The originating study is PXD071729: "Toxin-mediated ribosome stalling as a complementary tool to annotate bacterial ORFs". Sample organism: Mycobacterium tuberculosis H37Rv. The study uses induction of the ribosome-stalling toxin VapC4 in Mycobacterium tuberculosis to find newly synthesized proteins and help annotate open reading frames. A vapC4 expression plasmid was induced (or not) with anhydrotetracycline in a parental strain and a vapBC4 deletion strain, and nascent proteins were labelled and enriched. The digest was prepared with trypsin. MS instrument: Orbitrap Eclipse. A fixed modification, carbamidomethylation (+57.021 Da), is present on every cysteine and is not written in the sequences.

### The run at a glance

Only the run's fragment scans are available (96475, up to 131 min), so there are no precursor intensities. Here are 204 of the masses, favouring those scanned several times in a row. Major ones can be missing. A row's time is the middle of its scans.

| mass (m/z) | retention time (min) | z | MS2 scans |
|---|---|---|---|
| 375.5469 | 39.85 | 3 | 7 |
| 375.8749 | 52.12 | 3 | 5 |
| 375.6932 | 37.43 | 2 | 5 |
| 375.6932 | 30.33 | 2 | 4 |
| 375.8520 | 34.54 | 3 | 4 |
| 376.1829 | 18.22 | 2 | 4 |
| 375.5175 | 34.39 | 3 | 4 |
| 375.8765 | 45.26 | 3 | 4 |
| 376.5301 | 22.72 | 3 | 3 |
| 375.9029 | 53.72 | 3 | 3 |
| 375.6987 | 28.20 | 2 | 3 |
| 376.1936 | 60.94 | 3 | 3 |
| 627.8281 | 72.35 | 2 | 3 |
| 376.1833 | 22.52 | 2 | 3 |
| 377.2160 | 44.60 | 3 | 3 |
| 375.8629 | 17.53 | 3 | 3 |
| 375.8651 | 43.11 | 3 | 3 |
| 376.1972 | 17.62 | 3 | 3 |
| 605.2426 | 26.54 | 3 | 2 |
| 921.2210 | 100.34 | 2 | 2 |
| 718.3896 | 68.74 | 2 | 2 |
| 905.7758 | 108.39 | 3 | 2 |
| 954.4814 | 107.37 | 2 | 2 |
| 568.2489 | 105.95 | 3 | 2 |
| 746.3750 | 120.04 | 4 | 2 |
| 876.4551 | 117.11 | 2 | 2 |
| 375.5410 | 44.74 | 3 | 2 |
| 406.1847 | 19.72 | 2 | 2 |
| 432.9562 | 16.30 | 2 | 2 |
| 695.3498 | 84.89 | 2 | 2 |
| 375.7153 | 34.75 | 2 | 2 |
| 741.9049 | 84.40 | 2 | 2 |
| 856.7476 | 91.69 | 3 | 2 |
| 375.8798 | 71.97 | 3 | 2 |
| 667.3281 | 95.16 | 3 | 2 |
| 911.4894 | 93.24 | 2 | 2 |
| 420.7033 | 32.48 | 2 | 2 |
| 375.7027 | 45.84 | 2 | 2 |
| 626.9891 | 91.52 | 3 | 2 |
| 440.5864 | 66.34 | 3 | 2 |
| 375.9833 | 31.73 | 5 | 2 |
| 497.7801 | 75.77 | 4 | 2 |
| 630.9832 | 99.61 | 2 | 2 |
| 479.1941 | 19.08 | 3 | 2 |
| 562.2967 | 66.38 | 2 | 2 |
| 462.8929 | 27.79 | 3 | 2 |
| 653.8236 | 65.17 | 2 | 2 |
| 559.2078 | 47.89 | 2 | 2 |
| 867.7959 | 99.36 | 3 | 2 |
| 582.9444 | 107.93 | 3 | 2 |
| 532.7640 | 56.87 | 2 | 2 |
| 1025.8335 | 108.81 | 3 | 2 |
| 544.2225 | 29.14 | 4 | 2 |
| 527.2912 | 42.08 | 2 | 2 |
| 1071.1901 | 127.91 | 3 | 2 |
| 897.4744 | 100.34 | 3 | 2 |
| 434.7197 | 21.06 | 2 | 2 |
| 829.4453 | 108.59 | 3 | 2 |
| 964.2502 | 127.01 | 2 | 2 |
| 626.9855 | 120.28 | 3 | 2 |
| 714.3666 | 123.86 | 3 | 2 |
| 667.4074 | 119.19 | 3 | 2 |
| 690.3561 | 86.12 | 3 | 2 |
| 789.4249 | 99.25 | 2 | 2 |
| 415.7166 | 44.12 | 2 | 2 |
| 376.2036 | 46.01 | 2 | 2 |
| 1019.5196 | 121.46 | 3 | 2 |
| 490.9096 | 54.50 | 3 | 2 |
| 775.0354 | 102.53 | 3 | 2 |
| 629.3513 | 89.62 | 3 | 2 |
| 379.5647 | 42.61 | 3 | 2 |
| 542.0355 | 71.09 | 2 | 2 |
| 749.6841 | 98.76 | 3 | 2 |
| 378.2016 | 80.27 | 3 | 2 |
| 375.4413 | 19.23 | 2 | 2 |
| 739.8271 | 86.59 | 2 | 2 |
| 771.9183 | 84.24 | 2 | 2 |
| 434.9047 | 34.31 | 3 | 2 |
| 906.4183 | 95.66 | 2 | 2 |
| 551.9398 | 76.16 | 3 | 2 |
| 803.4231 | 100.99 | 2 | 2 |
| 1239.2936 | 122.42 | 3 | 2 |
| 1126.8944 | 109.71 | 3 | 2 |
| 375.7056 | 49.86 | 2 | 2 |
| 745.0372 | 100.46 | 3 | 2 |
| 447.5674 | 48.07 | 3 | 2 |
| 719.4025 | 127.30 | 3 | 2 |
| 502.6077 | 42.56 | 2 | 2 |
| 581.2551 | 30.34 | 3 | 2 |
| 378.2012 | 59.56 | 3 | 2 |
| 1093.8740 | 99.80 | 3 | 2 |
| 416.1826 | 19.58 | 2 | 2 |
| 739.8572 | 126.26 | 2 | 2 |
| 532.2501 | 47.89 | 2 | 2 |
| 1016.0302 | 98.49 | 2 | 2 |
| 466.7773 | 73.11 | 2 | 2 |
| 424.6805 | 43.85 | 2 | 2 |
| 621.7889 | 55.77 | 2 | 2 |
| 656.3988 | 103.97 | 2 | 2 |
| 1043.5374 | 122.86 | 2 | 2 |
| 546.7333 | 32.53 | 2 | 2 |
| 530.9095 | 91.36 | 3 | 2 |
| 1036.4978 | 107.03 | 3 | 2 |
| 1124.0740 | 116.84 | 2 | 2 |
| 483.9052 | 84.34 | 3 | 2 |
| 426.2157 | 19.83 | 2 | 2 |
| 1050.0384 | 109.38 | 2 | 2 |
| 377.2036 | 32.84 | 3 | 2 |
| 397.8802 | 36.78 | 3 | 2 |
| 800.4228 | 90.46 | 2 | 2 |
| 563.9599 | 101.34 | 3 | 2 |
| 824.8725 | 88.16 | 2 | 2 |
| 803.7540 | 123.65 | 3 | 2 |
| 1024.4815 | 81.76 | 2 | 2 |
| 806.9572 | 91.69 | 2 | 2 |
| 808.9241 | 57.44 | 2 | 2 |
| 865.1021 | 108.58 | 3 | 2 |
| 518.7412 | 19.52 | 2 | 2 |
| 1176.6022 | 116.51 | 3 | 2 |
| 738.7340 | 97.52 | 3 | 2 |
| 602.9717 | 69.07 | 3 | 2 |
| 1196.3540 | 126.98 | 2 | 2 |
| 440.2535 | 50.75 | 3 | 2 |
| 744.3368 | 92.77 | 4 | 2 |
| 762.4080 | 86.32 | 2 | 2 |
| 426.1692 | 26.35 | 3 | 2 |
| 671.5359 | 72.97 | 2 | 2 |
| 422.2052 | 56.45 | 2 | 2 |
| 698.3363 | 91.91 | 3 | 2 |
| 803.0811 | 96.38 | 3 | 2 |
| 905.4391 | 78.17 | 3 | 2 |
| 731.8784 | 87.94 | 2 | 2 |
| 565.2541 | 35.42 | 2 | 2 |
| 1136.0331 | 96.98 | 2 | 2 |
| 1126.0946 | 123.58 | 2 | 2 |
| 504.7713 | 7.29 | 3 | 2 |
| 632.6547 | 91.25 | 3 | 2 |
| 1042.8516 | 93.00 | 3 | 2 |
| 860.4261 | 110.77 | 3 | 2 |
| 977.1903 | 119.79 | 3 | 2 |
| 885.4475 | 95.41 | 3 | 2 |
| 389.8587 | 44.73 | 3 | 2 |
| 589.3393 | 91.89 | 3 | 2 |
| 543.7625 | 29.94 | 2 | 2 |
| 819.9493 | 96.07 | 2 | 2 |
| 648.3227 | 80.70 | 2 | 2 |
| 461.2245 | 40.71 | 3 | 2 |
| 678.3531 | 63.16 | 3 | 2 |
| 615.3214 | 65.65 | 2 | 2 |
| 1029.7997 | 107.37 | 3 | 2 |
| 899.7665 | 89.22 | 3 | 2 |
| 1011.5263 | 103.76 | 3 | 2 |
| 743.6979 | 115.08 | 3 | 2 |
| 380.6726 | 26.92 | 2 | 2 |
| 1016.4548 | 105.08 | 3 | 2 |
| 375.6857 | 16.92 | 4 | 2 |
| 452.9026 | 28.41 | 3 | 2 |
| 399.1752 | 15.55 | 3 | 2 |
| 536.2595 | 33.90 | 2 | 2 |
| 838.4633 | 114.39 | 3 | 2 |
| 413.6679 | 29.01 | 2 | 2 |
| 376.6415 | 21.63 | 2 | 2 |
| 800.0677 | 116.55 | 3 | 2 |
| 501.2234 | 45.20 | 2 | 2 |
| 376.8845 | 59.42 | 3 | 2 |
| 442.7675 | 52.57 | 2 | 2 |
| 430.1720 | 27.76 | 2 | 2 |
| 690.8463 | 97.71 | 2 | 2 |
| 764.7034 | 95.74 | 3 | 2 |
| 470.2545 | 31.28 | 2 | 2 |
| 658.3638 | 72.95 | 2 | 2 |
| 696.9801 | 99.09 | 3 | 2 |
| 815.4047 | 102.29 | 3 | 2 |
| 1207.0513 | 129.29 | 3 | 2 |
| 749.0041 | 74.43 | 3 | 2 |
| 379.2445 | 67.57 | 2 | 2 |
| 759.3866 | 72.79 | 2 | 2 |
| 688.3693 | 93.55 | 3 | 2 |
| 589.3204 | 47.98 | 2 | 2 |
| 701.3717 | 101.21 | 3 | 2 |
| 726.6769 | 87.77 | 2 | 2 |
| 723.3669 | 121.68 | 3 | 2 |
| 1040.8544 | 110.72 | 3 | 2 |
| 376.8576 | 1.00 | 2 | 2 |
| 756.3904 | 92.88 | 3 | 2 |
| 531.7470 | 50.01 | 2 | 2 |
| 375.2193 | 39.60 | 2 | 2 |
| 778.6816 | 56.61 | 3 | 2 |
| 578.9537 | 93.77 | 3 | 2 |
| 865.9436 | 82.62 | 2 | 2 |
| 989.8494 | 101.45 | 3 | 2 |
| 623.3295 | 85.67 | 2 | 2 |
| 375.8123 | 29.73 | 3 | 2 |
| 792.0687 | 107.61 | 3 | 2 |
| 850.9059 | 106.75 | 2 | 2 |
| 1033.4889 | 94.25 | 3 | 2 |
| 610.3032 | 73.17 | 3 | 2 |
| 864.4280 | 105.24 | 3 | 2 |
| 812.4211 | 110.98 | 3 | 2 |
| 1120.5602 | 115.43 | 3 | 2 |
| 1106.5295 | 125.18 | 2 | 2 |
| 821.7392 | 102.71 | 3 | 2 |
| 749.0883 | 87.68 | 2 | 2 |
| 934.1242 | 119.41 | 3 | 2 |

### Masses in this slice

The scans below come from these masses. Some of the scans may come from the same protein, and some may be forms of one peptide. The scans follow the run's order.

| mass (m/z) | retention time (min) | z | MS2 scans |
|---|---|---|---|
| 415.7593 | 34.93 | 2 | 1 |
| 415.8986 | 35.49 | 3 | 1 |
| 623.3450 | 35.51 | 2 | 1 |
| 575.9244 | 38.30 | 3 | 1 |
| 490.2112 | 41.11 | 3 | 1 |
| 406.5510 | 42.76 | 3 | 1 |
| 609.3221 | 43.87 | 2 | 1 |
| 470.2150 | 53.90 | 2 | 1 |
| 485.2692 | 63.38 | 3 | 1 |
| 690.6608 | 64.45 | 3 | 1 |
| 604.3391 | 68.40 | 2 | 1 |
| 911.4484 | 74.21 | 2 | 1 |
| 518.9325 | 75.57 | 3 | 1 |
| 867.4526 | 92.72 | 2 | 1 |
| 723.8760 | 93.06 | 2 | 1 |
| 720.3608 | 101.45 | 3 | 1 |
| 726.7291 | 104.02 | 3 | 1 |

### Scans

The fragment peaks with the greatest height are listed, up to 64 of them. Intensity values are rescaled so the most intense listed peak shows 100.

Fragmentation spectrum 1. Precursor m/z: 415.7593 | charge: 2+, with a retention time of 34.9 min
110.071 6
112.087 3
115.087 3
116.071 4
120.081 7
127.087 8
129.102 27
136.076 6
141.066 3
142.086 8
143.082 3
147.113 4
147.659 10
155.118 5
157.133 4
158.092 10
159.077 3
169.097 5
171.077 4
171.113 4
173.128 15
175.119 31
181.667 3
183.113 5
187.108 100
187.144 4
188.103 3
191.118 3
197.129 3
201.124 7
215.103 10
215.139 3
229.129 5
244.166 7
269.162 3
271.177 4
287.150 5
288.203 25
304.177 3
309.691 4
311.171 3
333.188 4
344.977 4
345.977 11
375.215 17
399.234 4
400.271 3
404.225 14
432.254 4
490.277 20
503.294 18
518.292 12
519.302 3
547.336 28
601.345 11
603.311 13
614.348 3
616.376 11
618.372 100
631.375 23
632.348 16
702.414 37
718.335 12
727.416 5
What it could be:
1. KALTELR: near certain, 99%
Protein: Chaperonin GroEL 1 (groEL1, P9WPE9)
Ion assignments: 112.087 imm R-17 | 158.092 y1-17 | 175.119 y1 | 183.113 b2-17 | 271.177 y2-17 | 288.203 y2 | 399.234 y3-18 | 518.292 y4 | 614.348 y5-17 | 631.375 y5 | 702.414 y6

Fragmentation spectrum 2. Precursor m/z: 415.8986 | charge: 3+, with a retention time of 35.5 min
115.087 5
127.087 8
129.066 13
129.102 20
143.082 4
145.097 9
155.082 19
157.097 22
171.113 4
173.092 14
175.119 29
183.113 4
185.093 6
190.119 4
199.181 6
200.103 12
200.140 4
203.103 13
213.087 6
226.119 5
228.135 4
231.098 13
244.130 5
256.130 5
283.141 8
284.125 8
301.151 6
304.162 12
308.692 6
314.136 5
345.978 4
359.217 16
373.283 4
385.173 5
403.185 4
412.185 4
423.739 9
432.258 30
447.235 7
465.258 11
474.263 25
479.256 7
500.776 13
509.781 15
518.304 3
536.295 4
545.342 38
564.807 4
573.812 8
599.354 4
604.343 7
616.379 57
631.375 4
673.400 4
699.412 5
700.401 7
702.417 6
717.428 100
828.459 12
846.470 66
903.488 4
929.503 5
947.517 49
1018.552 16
What it could be:
1. VGAATETALKER: near certain, 99%
Protein: Chaperonin GroEL 1 (groEL1, P9WPE9)
Ion assignments: 115.087 int(AA-28) | 129.066 int(GA) | 129.102 a2 | 143.082 int(AA) | 145.097 int(AT-28) | 155.082 int(AT-18) | 157.097 b2 | 173.092 int(AT) | 175.119 y1 | 200.103 int(GAA) | 200.140 a3 | 203.103 int(TE-28) | 213.087 int(TE-18) | 226.119 int(AAT-18) | 228.135 b3 | 231.098 int(TE) | 244.130 int(AAT) | 301.151 int(GAAT) | 304.162 y2 | 308.692 y5^2 | 359.217 y6^2 | 403.185 int(ATET) | 423.739 y7^2 | 432.258 y3 | 465.258 y8-18^2 | 474.263 y8^2 | 500.776 y9-18^2 | 509.781 y9^2 | 536.295 b11^2 | 545.342 y4 | 564.807 y11-18^2 | 573.812 y11^2 | 599.354 y5-17 | 616.379 y5 | 699.412 y6-18 | 700.401 y6-17 | 717.428 y6 | 828.459 y7-18 | 846.470 y7 | 929.503 y8-18 | 947.517 y8 | 1018.552 y9

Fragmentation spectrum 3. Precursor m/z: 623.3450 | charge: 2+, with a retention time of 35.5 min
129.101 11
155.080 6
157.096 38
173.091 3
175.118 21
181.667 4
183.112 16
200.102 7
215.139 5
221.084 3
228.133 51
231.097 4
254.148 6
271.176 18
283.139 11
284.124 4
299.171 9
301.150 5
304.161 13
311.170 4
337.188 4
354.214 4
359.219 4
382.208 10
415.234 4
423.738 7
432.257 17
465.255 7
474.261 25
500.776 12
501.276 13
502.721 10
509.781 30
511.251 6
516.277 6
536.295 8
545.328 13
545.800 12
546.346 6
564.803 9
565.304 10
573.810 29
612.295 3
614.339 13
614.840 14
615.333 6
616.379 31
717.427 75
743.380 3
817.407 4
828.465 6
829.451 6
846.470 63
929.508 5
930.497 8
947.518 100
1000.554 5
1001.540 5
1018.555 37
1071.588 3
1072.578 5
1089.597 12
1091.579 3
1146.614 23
Same neutral mass as scan 2, at another charge and at about the same time. Recurring here: that scan's y6^2, y7, y7^2, y8, y8^2, y9, y9^2 and y11^2.
What it could be:
1. VGAATETALKER: near certain, 99%
Protein: Chaperonin GroEL 1 (groEL1, P9WPE9)
Ion assignments: 129.101 a2 | 155.080 int(AT-18) | 157.096 b2 | 173.091 int(AT) | 175.118 y1 | 200.102 int(GAA) | 228.133 b3 | 231.097 int(TE) | 271.176 a4 | 299.171 b4 | 301.150 int(GAAT) | 304.161 y2 | 359.219 y6^2 | 382.208 b5-18 | 415.234 y3-17 | 423.738 y7^2 | 432.257 y3 | 465.255 y8-18^2 | 474.261 y8^2 | 500.776 y9-18^2 | 501.276 y9-18^2 M+1 | 509.781 y9^2 | 511.251 b6-18 | 564.803 y11-18^2 | 565.304 y11-18^2 M+1 | 573.810 y11^2 | 612.295 b7-18 | 614.339 precursor-18^2 | 614.840 precursor-18^2 M+1 | 616.379 y5 | 717.427 y6 | 828.465 y7-18 | 846.470 y7 | 929.508 y8-18 | 930.497 y8-17 | 947.518 y8 | 1018.555 y9 | 1089.597 y10 | 1146.614 y11

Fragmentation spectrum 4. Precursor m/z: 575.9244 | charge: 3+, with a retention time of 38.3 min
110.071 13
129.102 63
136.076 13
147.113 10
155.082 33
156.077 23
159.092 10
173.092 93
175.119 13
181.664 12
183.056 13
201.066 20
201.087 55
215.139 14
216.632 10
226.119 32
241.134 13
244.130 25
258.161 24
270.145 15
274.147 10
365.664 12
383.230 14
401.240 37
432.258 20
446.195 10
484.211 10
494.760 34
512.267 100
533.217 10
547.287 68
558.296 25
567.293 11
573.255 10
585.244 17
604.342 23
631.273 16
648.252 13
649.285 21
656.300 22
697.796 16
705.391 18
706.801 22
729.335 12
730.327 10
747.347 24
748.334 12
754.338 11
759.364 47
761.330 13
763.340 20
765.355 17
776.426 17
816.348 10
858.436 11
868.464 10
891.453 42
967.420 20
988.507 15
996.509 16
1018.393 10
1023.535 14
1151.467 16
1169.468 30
What it could be:
1. AEIDKSDSDW(+31.99)DREK: very likely, 90%
Protein: Chaperonin GroEL 1 (groEL1, P9WPE9)
Ion assignments: 129.102 y1-18 | 147.113 y1 | 159.092 imm W | 173.092 a2 | 201.087 b2 | 216.632 y3^2 | 244.130 int(DK) | 270.145 b5-18^2 | 274.147 y4^2 | 432.258 y3 | 484.211 y7^2 | 533.217 y8-17^2 | 547.287 y4 | 585.244 y9^2 | 649.285 y10^2 | 697.796 y11-18^2 | 706.801 y11^2 | 747.347 y5-18 | 748.334 y5-17 | 754.338 y12-18^2 | 759.364 b7 | 763.340 y12^2 | 765.355 y5 | 967.420 y7 | 1151.467 y9-18 | 1169.468 y9

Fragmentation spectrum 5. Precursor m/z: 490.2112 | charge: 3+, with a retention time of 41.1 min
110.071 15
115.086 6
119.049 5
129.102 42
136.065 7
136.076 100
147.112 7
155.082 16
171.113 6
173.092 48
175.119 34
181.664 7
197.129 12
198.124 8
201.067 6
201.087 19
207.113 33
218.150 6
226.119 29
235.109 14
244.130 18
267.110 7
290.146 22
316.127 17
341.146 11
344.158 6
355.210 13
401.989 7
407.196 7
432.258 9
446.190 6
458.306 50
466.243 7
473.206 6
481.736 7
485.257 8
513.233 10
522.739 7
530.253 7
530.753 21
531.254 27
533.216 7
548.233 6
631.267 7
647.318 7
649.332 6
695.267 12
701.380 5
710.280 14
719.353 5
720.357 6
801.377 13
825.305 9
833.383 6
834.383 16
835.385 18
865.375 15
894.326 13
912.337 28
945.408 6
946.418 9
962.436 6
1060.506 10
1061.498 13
Against scan 4, this peptide measures about 257.14 Da lighter. The peaks in common include scan 4's b2. Shifted by that mass: that scan's y3 to 175.119 (y1 here), y4 to 290.146 (y2 here), y7 to 710.280 (y5 here), y9 to 912.337 (y7 here).
What it could be:
1. AEIDKSDSDW(+31.99)DR: very likely, 85%
Protein: Chaperonin GroEL 1 (groEL1, P9WPE9)
Ion assignments: 173.092 a2 | 175.119 y1 | 201.087 b2 | 290.146 y2 | 446.190 int(DKSD) | 710.280 y5 | 825.305 y6 | 894.326 y7-18 | 912.337 y7

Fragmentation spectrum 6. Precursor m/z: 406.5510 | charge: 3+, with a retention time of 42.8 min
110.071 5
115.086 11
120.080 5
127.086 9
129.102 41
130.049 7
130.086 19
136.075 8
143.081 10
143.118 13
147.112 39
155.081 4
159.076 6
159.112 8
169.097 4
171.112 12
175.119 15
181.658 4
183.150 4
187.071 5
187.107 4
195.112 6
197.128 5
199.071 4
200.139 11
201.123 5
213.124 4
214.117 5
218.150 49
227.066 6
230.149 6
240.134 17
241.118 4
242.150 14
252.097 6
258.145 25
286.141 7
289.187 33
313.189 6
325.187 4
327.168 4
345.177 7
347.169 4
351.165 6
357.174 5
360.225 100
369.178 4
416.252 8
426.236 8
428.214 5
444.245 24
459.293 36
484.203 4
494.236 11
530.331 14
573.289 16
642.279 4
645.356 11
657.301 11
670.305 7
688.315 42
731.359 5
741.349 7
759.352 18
What it could be:
1. KESVEDAVAAAK: near certain, 99%
Protein: Chaperonin GroEL 1 (groEL1, P9WPE9)
Ion assignments: 115.086 int(AA-28) | 129.102 y1-18 | 130.086 y1-17 | 143.081 int(AA) | 143.118 int(AV-28) | 147.112 y1 | 159.076 int(DA-28) | 159.112 int(SV-28) | 169.097 int(SV-18) | 171.112 int(AV) | 187.071 int(DA) | 187.107 int(SV) | 200.139 y2-18 | 201.123 y2-17 | 214.117 int(AAA) | 218.150 y2 | 230.149 y5^2 | 240.134 b2-18 | 241.118 b2-17 | 242.150 int(AVA) | 258.145 b2 | 286.141 int(DAV) | 289.187 y3 | 313.189 int(AVAA) | 327.168 b3-18 | 345.177 b3 | 357.174 int(DAVA) | 360.225 y4 | 416.252 a4 | 426.236 b4-18 | 444.245 b4 | 459.293 y5 | 530.331 y6 | 573.289 b5 | 645.356 y7 | 670.305 b6-18 | 688.315 b6 | 731.359 a7 | 741.349 b7-18 | 759.352 b7

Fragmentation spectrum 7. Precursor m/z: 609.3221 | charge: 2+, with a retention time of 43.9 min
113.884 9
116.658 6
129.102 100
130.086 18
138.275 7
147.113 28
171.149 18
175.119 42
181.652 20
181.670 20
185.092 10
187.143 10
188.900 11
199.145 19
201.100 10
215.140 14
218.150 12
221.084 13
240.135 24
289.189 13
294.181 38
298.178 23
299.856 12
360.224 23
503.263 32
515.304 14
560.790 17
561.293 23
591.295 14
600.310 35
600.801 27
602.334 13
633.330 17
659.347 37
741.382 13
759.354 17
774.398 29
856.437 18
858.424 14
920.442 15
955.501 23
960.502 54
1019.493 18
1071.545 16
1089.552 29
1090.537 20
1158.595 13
Same neutral mass as scan 6, at another charge. The peaks in common include scan 6's b7, y1, y2, y3 and y4.
What it could be:
1. KESVEDAVAAAK: near certain, 99%
Protein: Chaperonin GroEL 1 (groEL1, P9WPE9)
Ion assignments: 129.102 y1-18 | 130.086 y1-17 | 147.113 y1 | 218.150 y2 | 240.135 b2-18 | 289.189 y3 | 360.224 y4 | 600.310 precursor-18^2 | 600.801 precursor-17^2 | 759.354 b7 | 774.398 y8 | 856.437 y9-17 | 858.424 b8 | 960.502 y10 | 1071.545 b11 | 1089.552 y11

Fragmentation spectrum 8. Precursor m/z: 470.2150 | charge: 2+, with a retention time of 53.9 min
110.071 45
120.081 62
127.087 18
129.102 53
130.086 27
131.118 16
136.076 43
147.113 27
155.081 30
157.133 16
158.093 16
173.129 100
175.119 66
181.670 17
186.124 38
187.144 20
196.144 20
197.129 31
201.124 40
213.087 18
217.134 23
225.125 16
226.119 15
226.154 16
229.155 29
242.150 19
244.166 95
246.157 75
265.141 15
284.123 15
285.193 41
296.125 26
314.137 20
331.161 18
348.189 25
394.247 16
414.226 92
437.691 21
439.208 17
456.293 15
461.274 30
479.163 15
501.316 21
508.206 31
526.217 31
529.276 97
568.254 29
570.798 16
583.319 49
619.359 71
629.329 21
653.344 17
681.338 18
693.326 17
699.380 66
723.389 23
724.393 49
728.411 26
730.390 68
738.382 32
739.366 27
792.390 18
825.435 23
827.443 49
What it could be: not identified

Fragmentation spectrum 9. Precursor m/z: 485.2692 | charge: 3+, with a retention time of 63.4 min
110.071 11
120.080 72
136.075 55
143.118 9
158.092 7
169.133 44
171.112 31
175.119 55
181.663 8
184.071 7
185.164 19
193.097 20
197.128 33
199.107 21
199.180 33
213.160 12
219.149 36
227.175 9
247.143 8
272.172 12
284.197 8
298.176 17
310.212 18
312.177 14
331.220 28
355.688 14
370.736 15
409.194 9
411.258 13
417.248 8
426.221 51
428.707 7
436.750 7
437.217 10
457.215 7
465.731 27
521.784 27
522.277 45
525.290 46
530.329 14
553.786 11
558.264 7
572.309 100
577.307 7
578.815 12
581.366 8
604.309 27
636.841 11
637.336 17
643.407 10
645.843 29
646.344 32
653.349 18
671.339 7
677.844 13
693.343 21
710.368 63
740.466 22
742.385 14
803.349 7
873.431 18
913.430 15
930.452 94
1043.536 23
What it could be:
1. TPVLIGYGQVNHR: near certain, 99%
Protein: Conserved protein (Rv1867, P95148)
Ion assignments: 110.071 imm H | 136.075 imm Y | 158.092 y1-17 | 169.133 int(PV-28) | 171.112 a2 | 175.119 y1 | 185.164 int(VL-28) | 197.128 int(PV) | 199.107 b2 | 199.180 int(LI-28) | 213.160 int(VL) | 227.175 int(LI) | 284.197 int(LIG) | 298.176 b3 | 310.212 int(PVL) | 312.177 y2 | 355.688 y6^2 | 409.194 y3-17 | 411.258 b4 | 426.221 y3 | 428.707 y7-17^2 | 437.217 y7^2 | 457.215 y8-17^2 | 465.731 y8^2 | 522.277 y9^2 | 525.290 y4 | 578.815 y10^2 | 581.366 b6 | 653.349 y5 | 693.343 y6-17 | 710.368 y6 | 873.431 y7 | 913.430 y8-17 | 930.452 y8 | 1043.536 y9

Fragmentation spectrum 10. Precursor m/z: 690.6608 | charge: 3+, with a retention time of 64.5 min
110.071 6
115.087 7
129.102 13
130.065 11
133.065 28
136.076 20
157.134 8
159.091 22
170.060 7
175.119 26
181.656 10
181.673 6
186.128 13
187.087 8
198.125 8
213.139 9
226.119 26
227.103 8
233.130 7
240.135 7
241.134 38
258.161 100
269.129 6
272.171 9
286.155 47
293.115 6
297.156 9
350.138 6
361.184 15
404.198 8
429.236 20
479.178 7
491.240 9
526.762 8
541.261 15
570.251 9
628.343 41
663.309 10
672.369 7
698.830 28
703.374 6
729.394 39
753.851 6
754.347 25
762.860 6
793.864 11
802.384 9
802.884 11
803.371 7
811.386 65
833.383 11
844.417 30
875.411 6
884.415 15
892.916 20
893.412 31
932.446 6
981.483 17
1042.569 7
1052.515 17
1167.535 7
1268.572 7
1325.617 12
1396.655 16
What it could be:
1. WVYPQAGTDAHDTPAVADR: near certain, 99%
Protein: Conserved protein (Rv1867, P95148)
Ion assignments: 110.071 imm H | 136.076 imm Y | 159.091 imm W | 175.119 y1 | 198.125 int(PQ-28) | 226.119 int(PQ) | 258.161 a2 | 286.155 b2 | 297.156 int(PQA) | 361.184 y3 | 491.240 y9^2 | 526.762 y10^2 | 541.261 y16^3 | 570.251 int(PQAGTD) | 628.343 y6 | 663.309 y13^2 | 698.830 y14^2 | 729.394 y7 | 753.851 y15-18^2 | 754.347 y15-17^2 | 762.860 y15^2 | 802.384 b7 | 802.884 y16-17^2 | 811.386 y16^2 | 844.417 y8 | 884.415 y17-17^2 | 892.916 y17^2 | 893.412 y17^2 M+1 | 981.483 y9 | 1052.515 y10 | 1167.535 y11 | 1268.572 y12 | 1325.617 y13 | 1396.655 y14

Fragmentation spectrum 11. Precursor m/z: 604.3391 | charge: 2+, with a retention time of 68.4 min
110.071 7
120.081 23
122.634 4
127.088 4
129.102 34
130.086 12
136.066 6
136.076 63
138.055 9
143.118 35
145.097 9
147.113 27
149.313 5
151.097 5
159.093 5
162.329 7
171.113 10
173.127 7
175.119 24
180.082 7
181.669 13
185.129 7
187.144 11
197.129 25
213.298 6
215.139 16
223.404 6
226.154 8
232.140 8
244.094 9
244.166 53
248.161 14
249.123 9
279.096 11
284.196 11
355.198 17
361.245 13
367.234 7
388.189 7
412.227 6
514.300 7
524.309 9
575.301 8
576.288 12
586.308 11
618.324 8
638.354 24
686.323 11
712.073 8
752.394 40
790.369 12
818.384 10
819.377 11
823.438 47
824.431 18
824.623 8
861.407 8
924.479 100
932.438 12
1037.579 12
What it could be:
1. GLITANGGYLTK: near certain, 99%
Protein: Conserved protein (Rv1867, P95148)
Ion assignments: 129.102 y1-18 | 130.086 y1-17 | 136.076 imm Y | 143.118 a2 | 147.113 y1 | 171.113 b2 | 187.144 int(IT-28) | 197.129 int(IT-18) | 215.139 int(IT) | 248.161 y2 | 284.196 b3 | 361.245 y3 | 367.234 b4-18 | 524.309 y4 | 638.354 y6 | 752.394 y7 | 823.438 y8 | 924.479 y9

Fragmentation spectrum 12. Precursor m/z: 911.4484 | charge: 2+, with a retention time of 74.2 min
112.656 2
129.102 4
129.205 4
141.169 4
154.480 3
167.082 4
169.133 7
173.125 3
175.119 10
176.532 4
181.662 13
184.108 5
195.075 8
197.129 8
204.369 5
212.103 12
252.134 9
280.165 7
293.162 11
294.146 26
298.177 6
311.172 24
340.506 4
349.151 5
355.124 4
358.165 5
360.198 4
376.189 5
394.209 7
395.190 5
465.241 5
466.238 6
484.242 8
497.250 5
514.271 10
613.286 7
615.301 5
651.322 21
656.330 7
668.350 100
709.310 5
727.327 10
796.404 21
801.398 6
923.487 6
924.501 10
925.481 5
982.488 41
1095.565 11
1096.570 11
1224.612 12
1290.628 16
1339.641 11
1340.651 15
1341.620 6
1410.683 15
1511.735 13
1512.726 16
What it could be:
1. NPVTADEIWQPGPQNR: near certain, 99%
Protein: Conserved protein (Rv1867, P95148)
Ion assignments: 169.133 int(PV-28) | 175.119 y1 | 184.108 a2 | 195.075 b2-17 | 197.129 int(PV) | 212.103 b2 | 252.134 int(PGP) | 280.165 int(PVT-18) | 293.162 b3-18 | 294.146 b3-17 | 298.177 int(PVT) | 311.172 b3 | 394.209 b4-18 | 395.190 b4-17 | 465.241 b5-18 | 484.242 int(PVTAD) | 497.250 y4-17 | 514.271 y4 | 613.286 int(PVTADE) | 651.322 y6-17 | 668.350 y6 | 709.310 b7-18 | 727.327 b7 | 796.404 y7 | 982.488 y8 | 1095.565 y9 | 1096.570 y9 M+1 | 1224.612 y10 | 1339.641 y11 | 1340.651 y11 M+1 | 1410.683 y12 | 1511.735 y13 | 1512.726 y13 M+1

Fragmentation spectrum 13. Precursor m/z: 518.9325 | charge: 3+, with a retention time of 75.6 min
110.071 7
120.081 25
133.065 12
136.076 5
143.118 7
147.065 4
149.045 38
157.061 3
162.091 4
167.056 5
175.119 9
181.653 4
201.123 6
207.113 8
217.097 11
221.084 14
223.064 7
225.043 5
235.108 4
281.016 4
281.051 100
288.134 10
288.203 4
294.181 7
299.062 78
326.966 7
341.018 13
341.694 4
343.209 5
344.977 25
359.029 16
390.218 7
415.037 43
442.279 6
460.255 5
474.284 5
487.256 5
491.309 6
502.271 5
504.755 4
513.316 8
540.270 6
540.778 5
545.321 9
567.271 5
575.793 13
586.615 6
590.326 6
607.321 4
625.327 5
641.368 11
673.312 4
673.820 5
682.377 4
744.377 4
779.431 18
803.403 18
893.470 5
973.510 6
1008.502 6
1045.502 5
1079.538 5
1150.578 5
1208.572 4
What it could be:
1. FSAVAADNPHAWIR: near certain, 99%
Protein: Conserved protein (Rv1867, P95148)
Ion assignments: 110.071 imm H | 120.081 imm F | 175.119 y1 | 207.113 a2 | 217.097 b2-18 | 235.108 b2 | 288.134 b3-18 | 288.203 y2 | 341.694 y5^2 | 390.218 y6^2 | 474.284 y3 | 504.755 y8^2 | 540.270 y9^2 | 545.321 y4 | 567.271 y10-17^2 | 575.793 y10^2 | 625.327 y11^2 | 682.377 y5 | 779.431 y6 | 893.470 y7 | 1008.502 y8 | 1079.538 y9 | 1150.578 y10
Probable co-eluting peptide: TRPYLGDLGAAVAPR [z=3] - 343.209 y3 | 442.279 y4 | 513.316 y5 | 803.403 b7 | 973.510 b9

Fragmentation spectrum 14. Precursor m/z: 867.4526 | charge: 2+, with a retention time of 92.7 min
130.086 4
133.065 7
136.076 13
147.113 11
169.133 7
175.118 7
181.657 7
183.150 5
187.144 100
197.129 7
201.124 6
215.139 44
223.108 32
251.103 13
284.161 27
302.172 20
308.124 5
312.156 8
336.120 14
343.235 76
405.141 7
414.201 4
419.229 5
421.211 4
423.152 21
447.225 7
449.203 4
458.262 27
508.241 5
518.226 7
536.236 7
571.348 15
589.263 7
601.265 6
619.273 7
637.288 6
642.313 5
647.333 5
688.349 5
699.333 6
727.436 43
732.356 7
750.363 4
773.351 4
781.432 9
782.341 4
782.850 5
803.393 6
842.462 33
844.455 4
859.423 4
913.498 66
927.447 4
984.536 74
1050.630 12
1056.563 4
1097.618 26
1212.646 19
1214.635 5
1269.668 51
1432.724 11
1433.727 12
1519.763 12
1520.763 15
What it could be:
1. TLSYGDLAADGVIDPVK: near certain, 99%
Protein: Chaperonin GroEL 1 (groEL1, P9WPE9)
Ion assignments: 130.086 y1-17 | 136.076 imm Y | 147.113 y1 | 187.144 a2 | 197.129 b2-18 | 201.124 int(LS) | 215.139 b2 | 223.108 int(SY-28) | 251.103 int(SY) | 284.161 b3-18 | 302.172 b3 | 308.124 int(SYG) | 312.156 int(DPV) | 336.120 int(YGD) | 343.235 y3 | 421.211 int(LSYG) | 423.152 int(SYGD) | 447.225 b4-18 | 449.203 int(YGDL) | 458.262 y4 | 571.348 y5 | 619.273 b6-18 | 637.288 b6 | 727.436 y7 | 732.356 b7-18 | 750.363 b7 | 803.393 b8-18 | 842.462 y8 | 913.498 y9 | 984.536 y10 | 1097.618 y11 | 1212.646 y12 | 1269.668 y13 | 1432.724 y14 | 1433.727 y14 M+1 | 1519.763 y15 | 1520.763 y15 M+1

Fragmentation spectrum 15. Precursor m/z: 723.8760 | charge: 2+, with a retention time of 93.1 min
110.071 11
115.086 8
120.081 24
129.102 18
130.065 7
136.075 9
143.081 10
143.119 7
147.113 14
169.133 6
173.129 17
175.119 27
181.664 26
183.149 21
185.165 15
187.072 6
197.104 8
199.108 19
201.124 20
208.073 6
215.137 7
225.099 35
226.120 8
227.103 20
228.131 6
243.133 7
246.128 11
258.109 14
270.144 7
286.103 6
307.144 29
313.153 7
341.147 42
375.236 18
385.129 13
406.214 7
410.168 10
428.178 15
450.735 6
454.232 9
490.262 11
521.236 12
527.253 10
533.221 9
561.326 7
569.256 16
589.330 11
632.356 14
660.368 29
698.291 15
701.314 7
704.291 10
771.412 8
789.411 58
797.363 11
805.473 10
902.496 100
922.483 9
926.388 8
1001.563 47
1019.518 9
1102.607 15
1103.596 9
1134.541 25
What it could be:
1. AADSTVLEAVDSIR: near certain, 99%
Protein: Conserved protein (Rv1867, P95148)
Ion assignments: 115.086 a2 | 143.081 b2 | 175.119 y1 | 258.109 b3 | 375.236 y3 | 428.178 b5-18 | 490.262 y4 | 589.330 y5 | 660.368 y6 | 789.411 y7 | 902.496 y8 | 1001.563 y9 | 1102.607 y10

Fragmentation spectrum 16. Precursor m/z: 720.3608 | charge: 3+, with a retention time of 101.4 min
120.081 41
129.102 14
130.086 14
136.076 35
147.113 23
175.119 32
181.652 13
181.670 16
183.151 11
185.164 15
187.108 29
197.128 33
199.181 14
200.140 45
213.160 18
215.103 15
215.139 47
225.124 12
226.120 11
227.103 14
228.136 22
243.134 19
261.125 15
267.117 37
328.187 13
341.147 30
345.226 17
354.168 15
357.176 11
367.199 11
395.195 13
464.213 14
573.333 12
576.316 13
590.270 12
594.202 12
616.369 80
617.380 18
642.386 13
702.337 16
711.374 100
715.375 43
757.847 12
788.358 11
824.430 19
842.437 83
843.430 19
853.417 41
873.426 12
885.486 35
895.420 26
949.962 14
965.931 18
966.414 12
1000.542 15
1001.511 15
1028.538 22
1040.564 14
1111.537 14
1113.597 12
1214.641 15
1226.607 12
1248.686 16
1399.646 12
What it could be: none found

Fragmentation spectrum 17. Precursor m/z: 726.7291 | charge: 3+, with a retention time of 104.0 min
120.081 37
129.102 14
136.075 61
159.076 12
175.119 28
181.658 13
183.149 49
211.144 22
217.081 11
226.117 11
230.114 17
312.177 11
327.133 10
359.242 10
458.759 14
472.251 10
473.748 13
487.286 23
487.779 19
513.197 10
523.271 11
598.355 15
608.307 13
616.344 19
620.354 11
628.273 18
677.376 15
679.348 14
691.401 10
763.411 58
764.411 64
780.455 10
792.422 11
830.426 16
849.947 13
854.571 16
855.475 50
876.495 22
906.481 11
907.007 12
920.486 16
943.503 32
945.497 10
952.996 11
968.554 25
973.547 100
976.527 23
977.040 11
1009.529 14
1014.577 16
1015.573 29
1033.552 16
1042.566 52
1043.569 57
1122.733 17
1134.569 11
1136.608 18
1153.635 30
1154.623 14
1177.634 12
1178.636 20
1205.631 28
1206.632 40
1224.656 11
What it could be:
1. INLDRPAYVYPIFEQALR: very likely, 90%
Protein: Conserved protein (Rv1867, P95148)
Ion assignments: 120.081 imm F | 136.075 imm Y | 175.119 y1 | 359.242 y3 | 472.251 b8^2 | 616.344 y5 | 763.411 y6 | 876.495 y7 | 943.503 b8 | 973.547 y8 | 1014.577 a9 | 1042.566 b9 | 1043.569 b9 M+1 | 1136.608 y9 | 1177.634 a10 | 1205.631 b10 | 1206.632 b10 M+1

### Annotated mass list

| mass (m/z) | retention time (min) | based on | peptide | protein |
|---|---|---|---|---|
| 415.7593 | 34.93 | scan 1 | KALTELR | groEL1 |
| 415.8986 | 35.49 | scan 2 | VGAATETALKER | groEL1 |
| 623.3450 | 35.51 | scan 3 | VGAATETALKER | groEL1 |
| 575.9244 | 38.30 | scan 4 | AEIDKSDSDW(+31.99)DREK | groEL1 |
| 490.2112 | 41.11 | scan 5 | AEIDKSDSDW(+31.99)DR | groEL1 |
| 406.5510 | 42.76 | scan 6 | KESVEDAVAAAK | groEL1 |
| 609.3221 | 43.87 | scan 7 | KESVEDAVAAAK | groEL1 |
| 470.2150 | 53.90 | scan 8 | unassigned | - |
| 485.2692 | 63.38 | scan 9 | TPVLIGYGQVNHR | Conserved protein (P95148) |
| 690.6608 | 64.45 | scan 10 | WVYPQAGTDAHDTPAVADR | Conserved protein (P95148) |
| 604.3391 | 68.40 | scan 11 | GLITANGGYLTK | Conserved protein (P95148) |
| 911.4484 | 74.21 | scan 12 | NPVTADEIWQPGPQNR | Conserved protein (P95148) |
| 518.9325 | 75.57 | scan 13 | FSAVAADNPHAWIR | Conserved protein (P95148) |
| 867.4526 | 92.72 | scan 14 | TLSYGDLAADGVIDPVK | groEL1 |
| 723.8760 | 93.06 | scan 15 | AADSTVLEAVDSIR | Conserved protein (P95148) |
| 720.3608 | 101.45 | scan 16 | unassigned | - |
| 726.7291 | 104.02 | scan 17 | INLDRPAYVYPIFEQALR | Conserved protein (P95148) |

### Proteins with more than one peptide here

- Scans 1, 2, 3, 4, 5, 6, 7 and 14: 6 peptides of Chaperonin GroEL 1 (groEL1, P9WPE9). These scans cover residues 349-362, 379-402, 423-429 and 482-498 of its 539 residues.
- Scans 9, 10, 11, 12, 13, 15 and 17: 7 peptides of Conserved protein (Rv1867, P95148). These scans cover residues 7-19, 42-55, 161-178, 199-228, 268-286 and 380-391 of its 494 residues.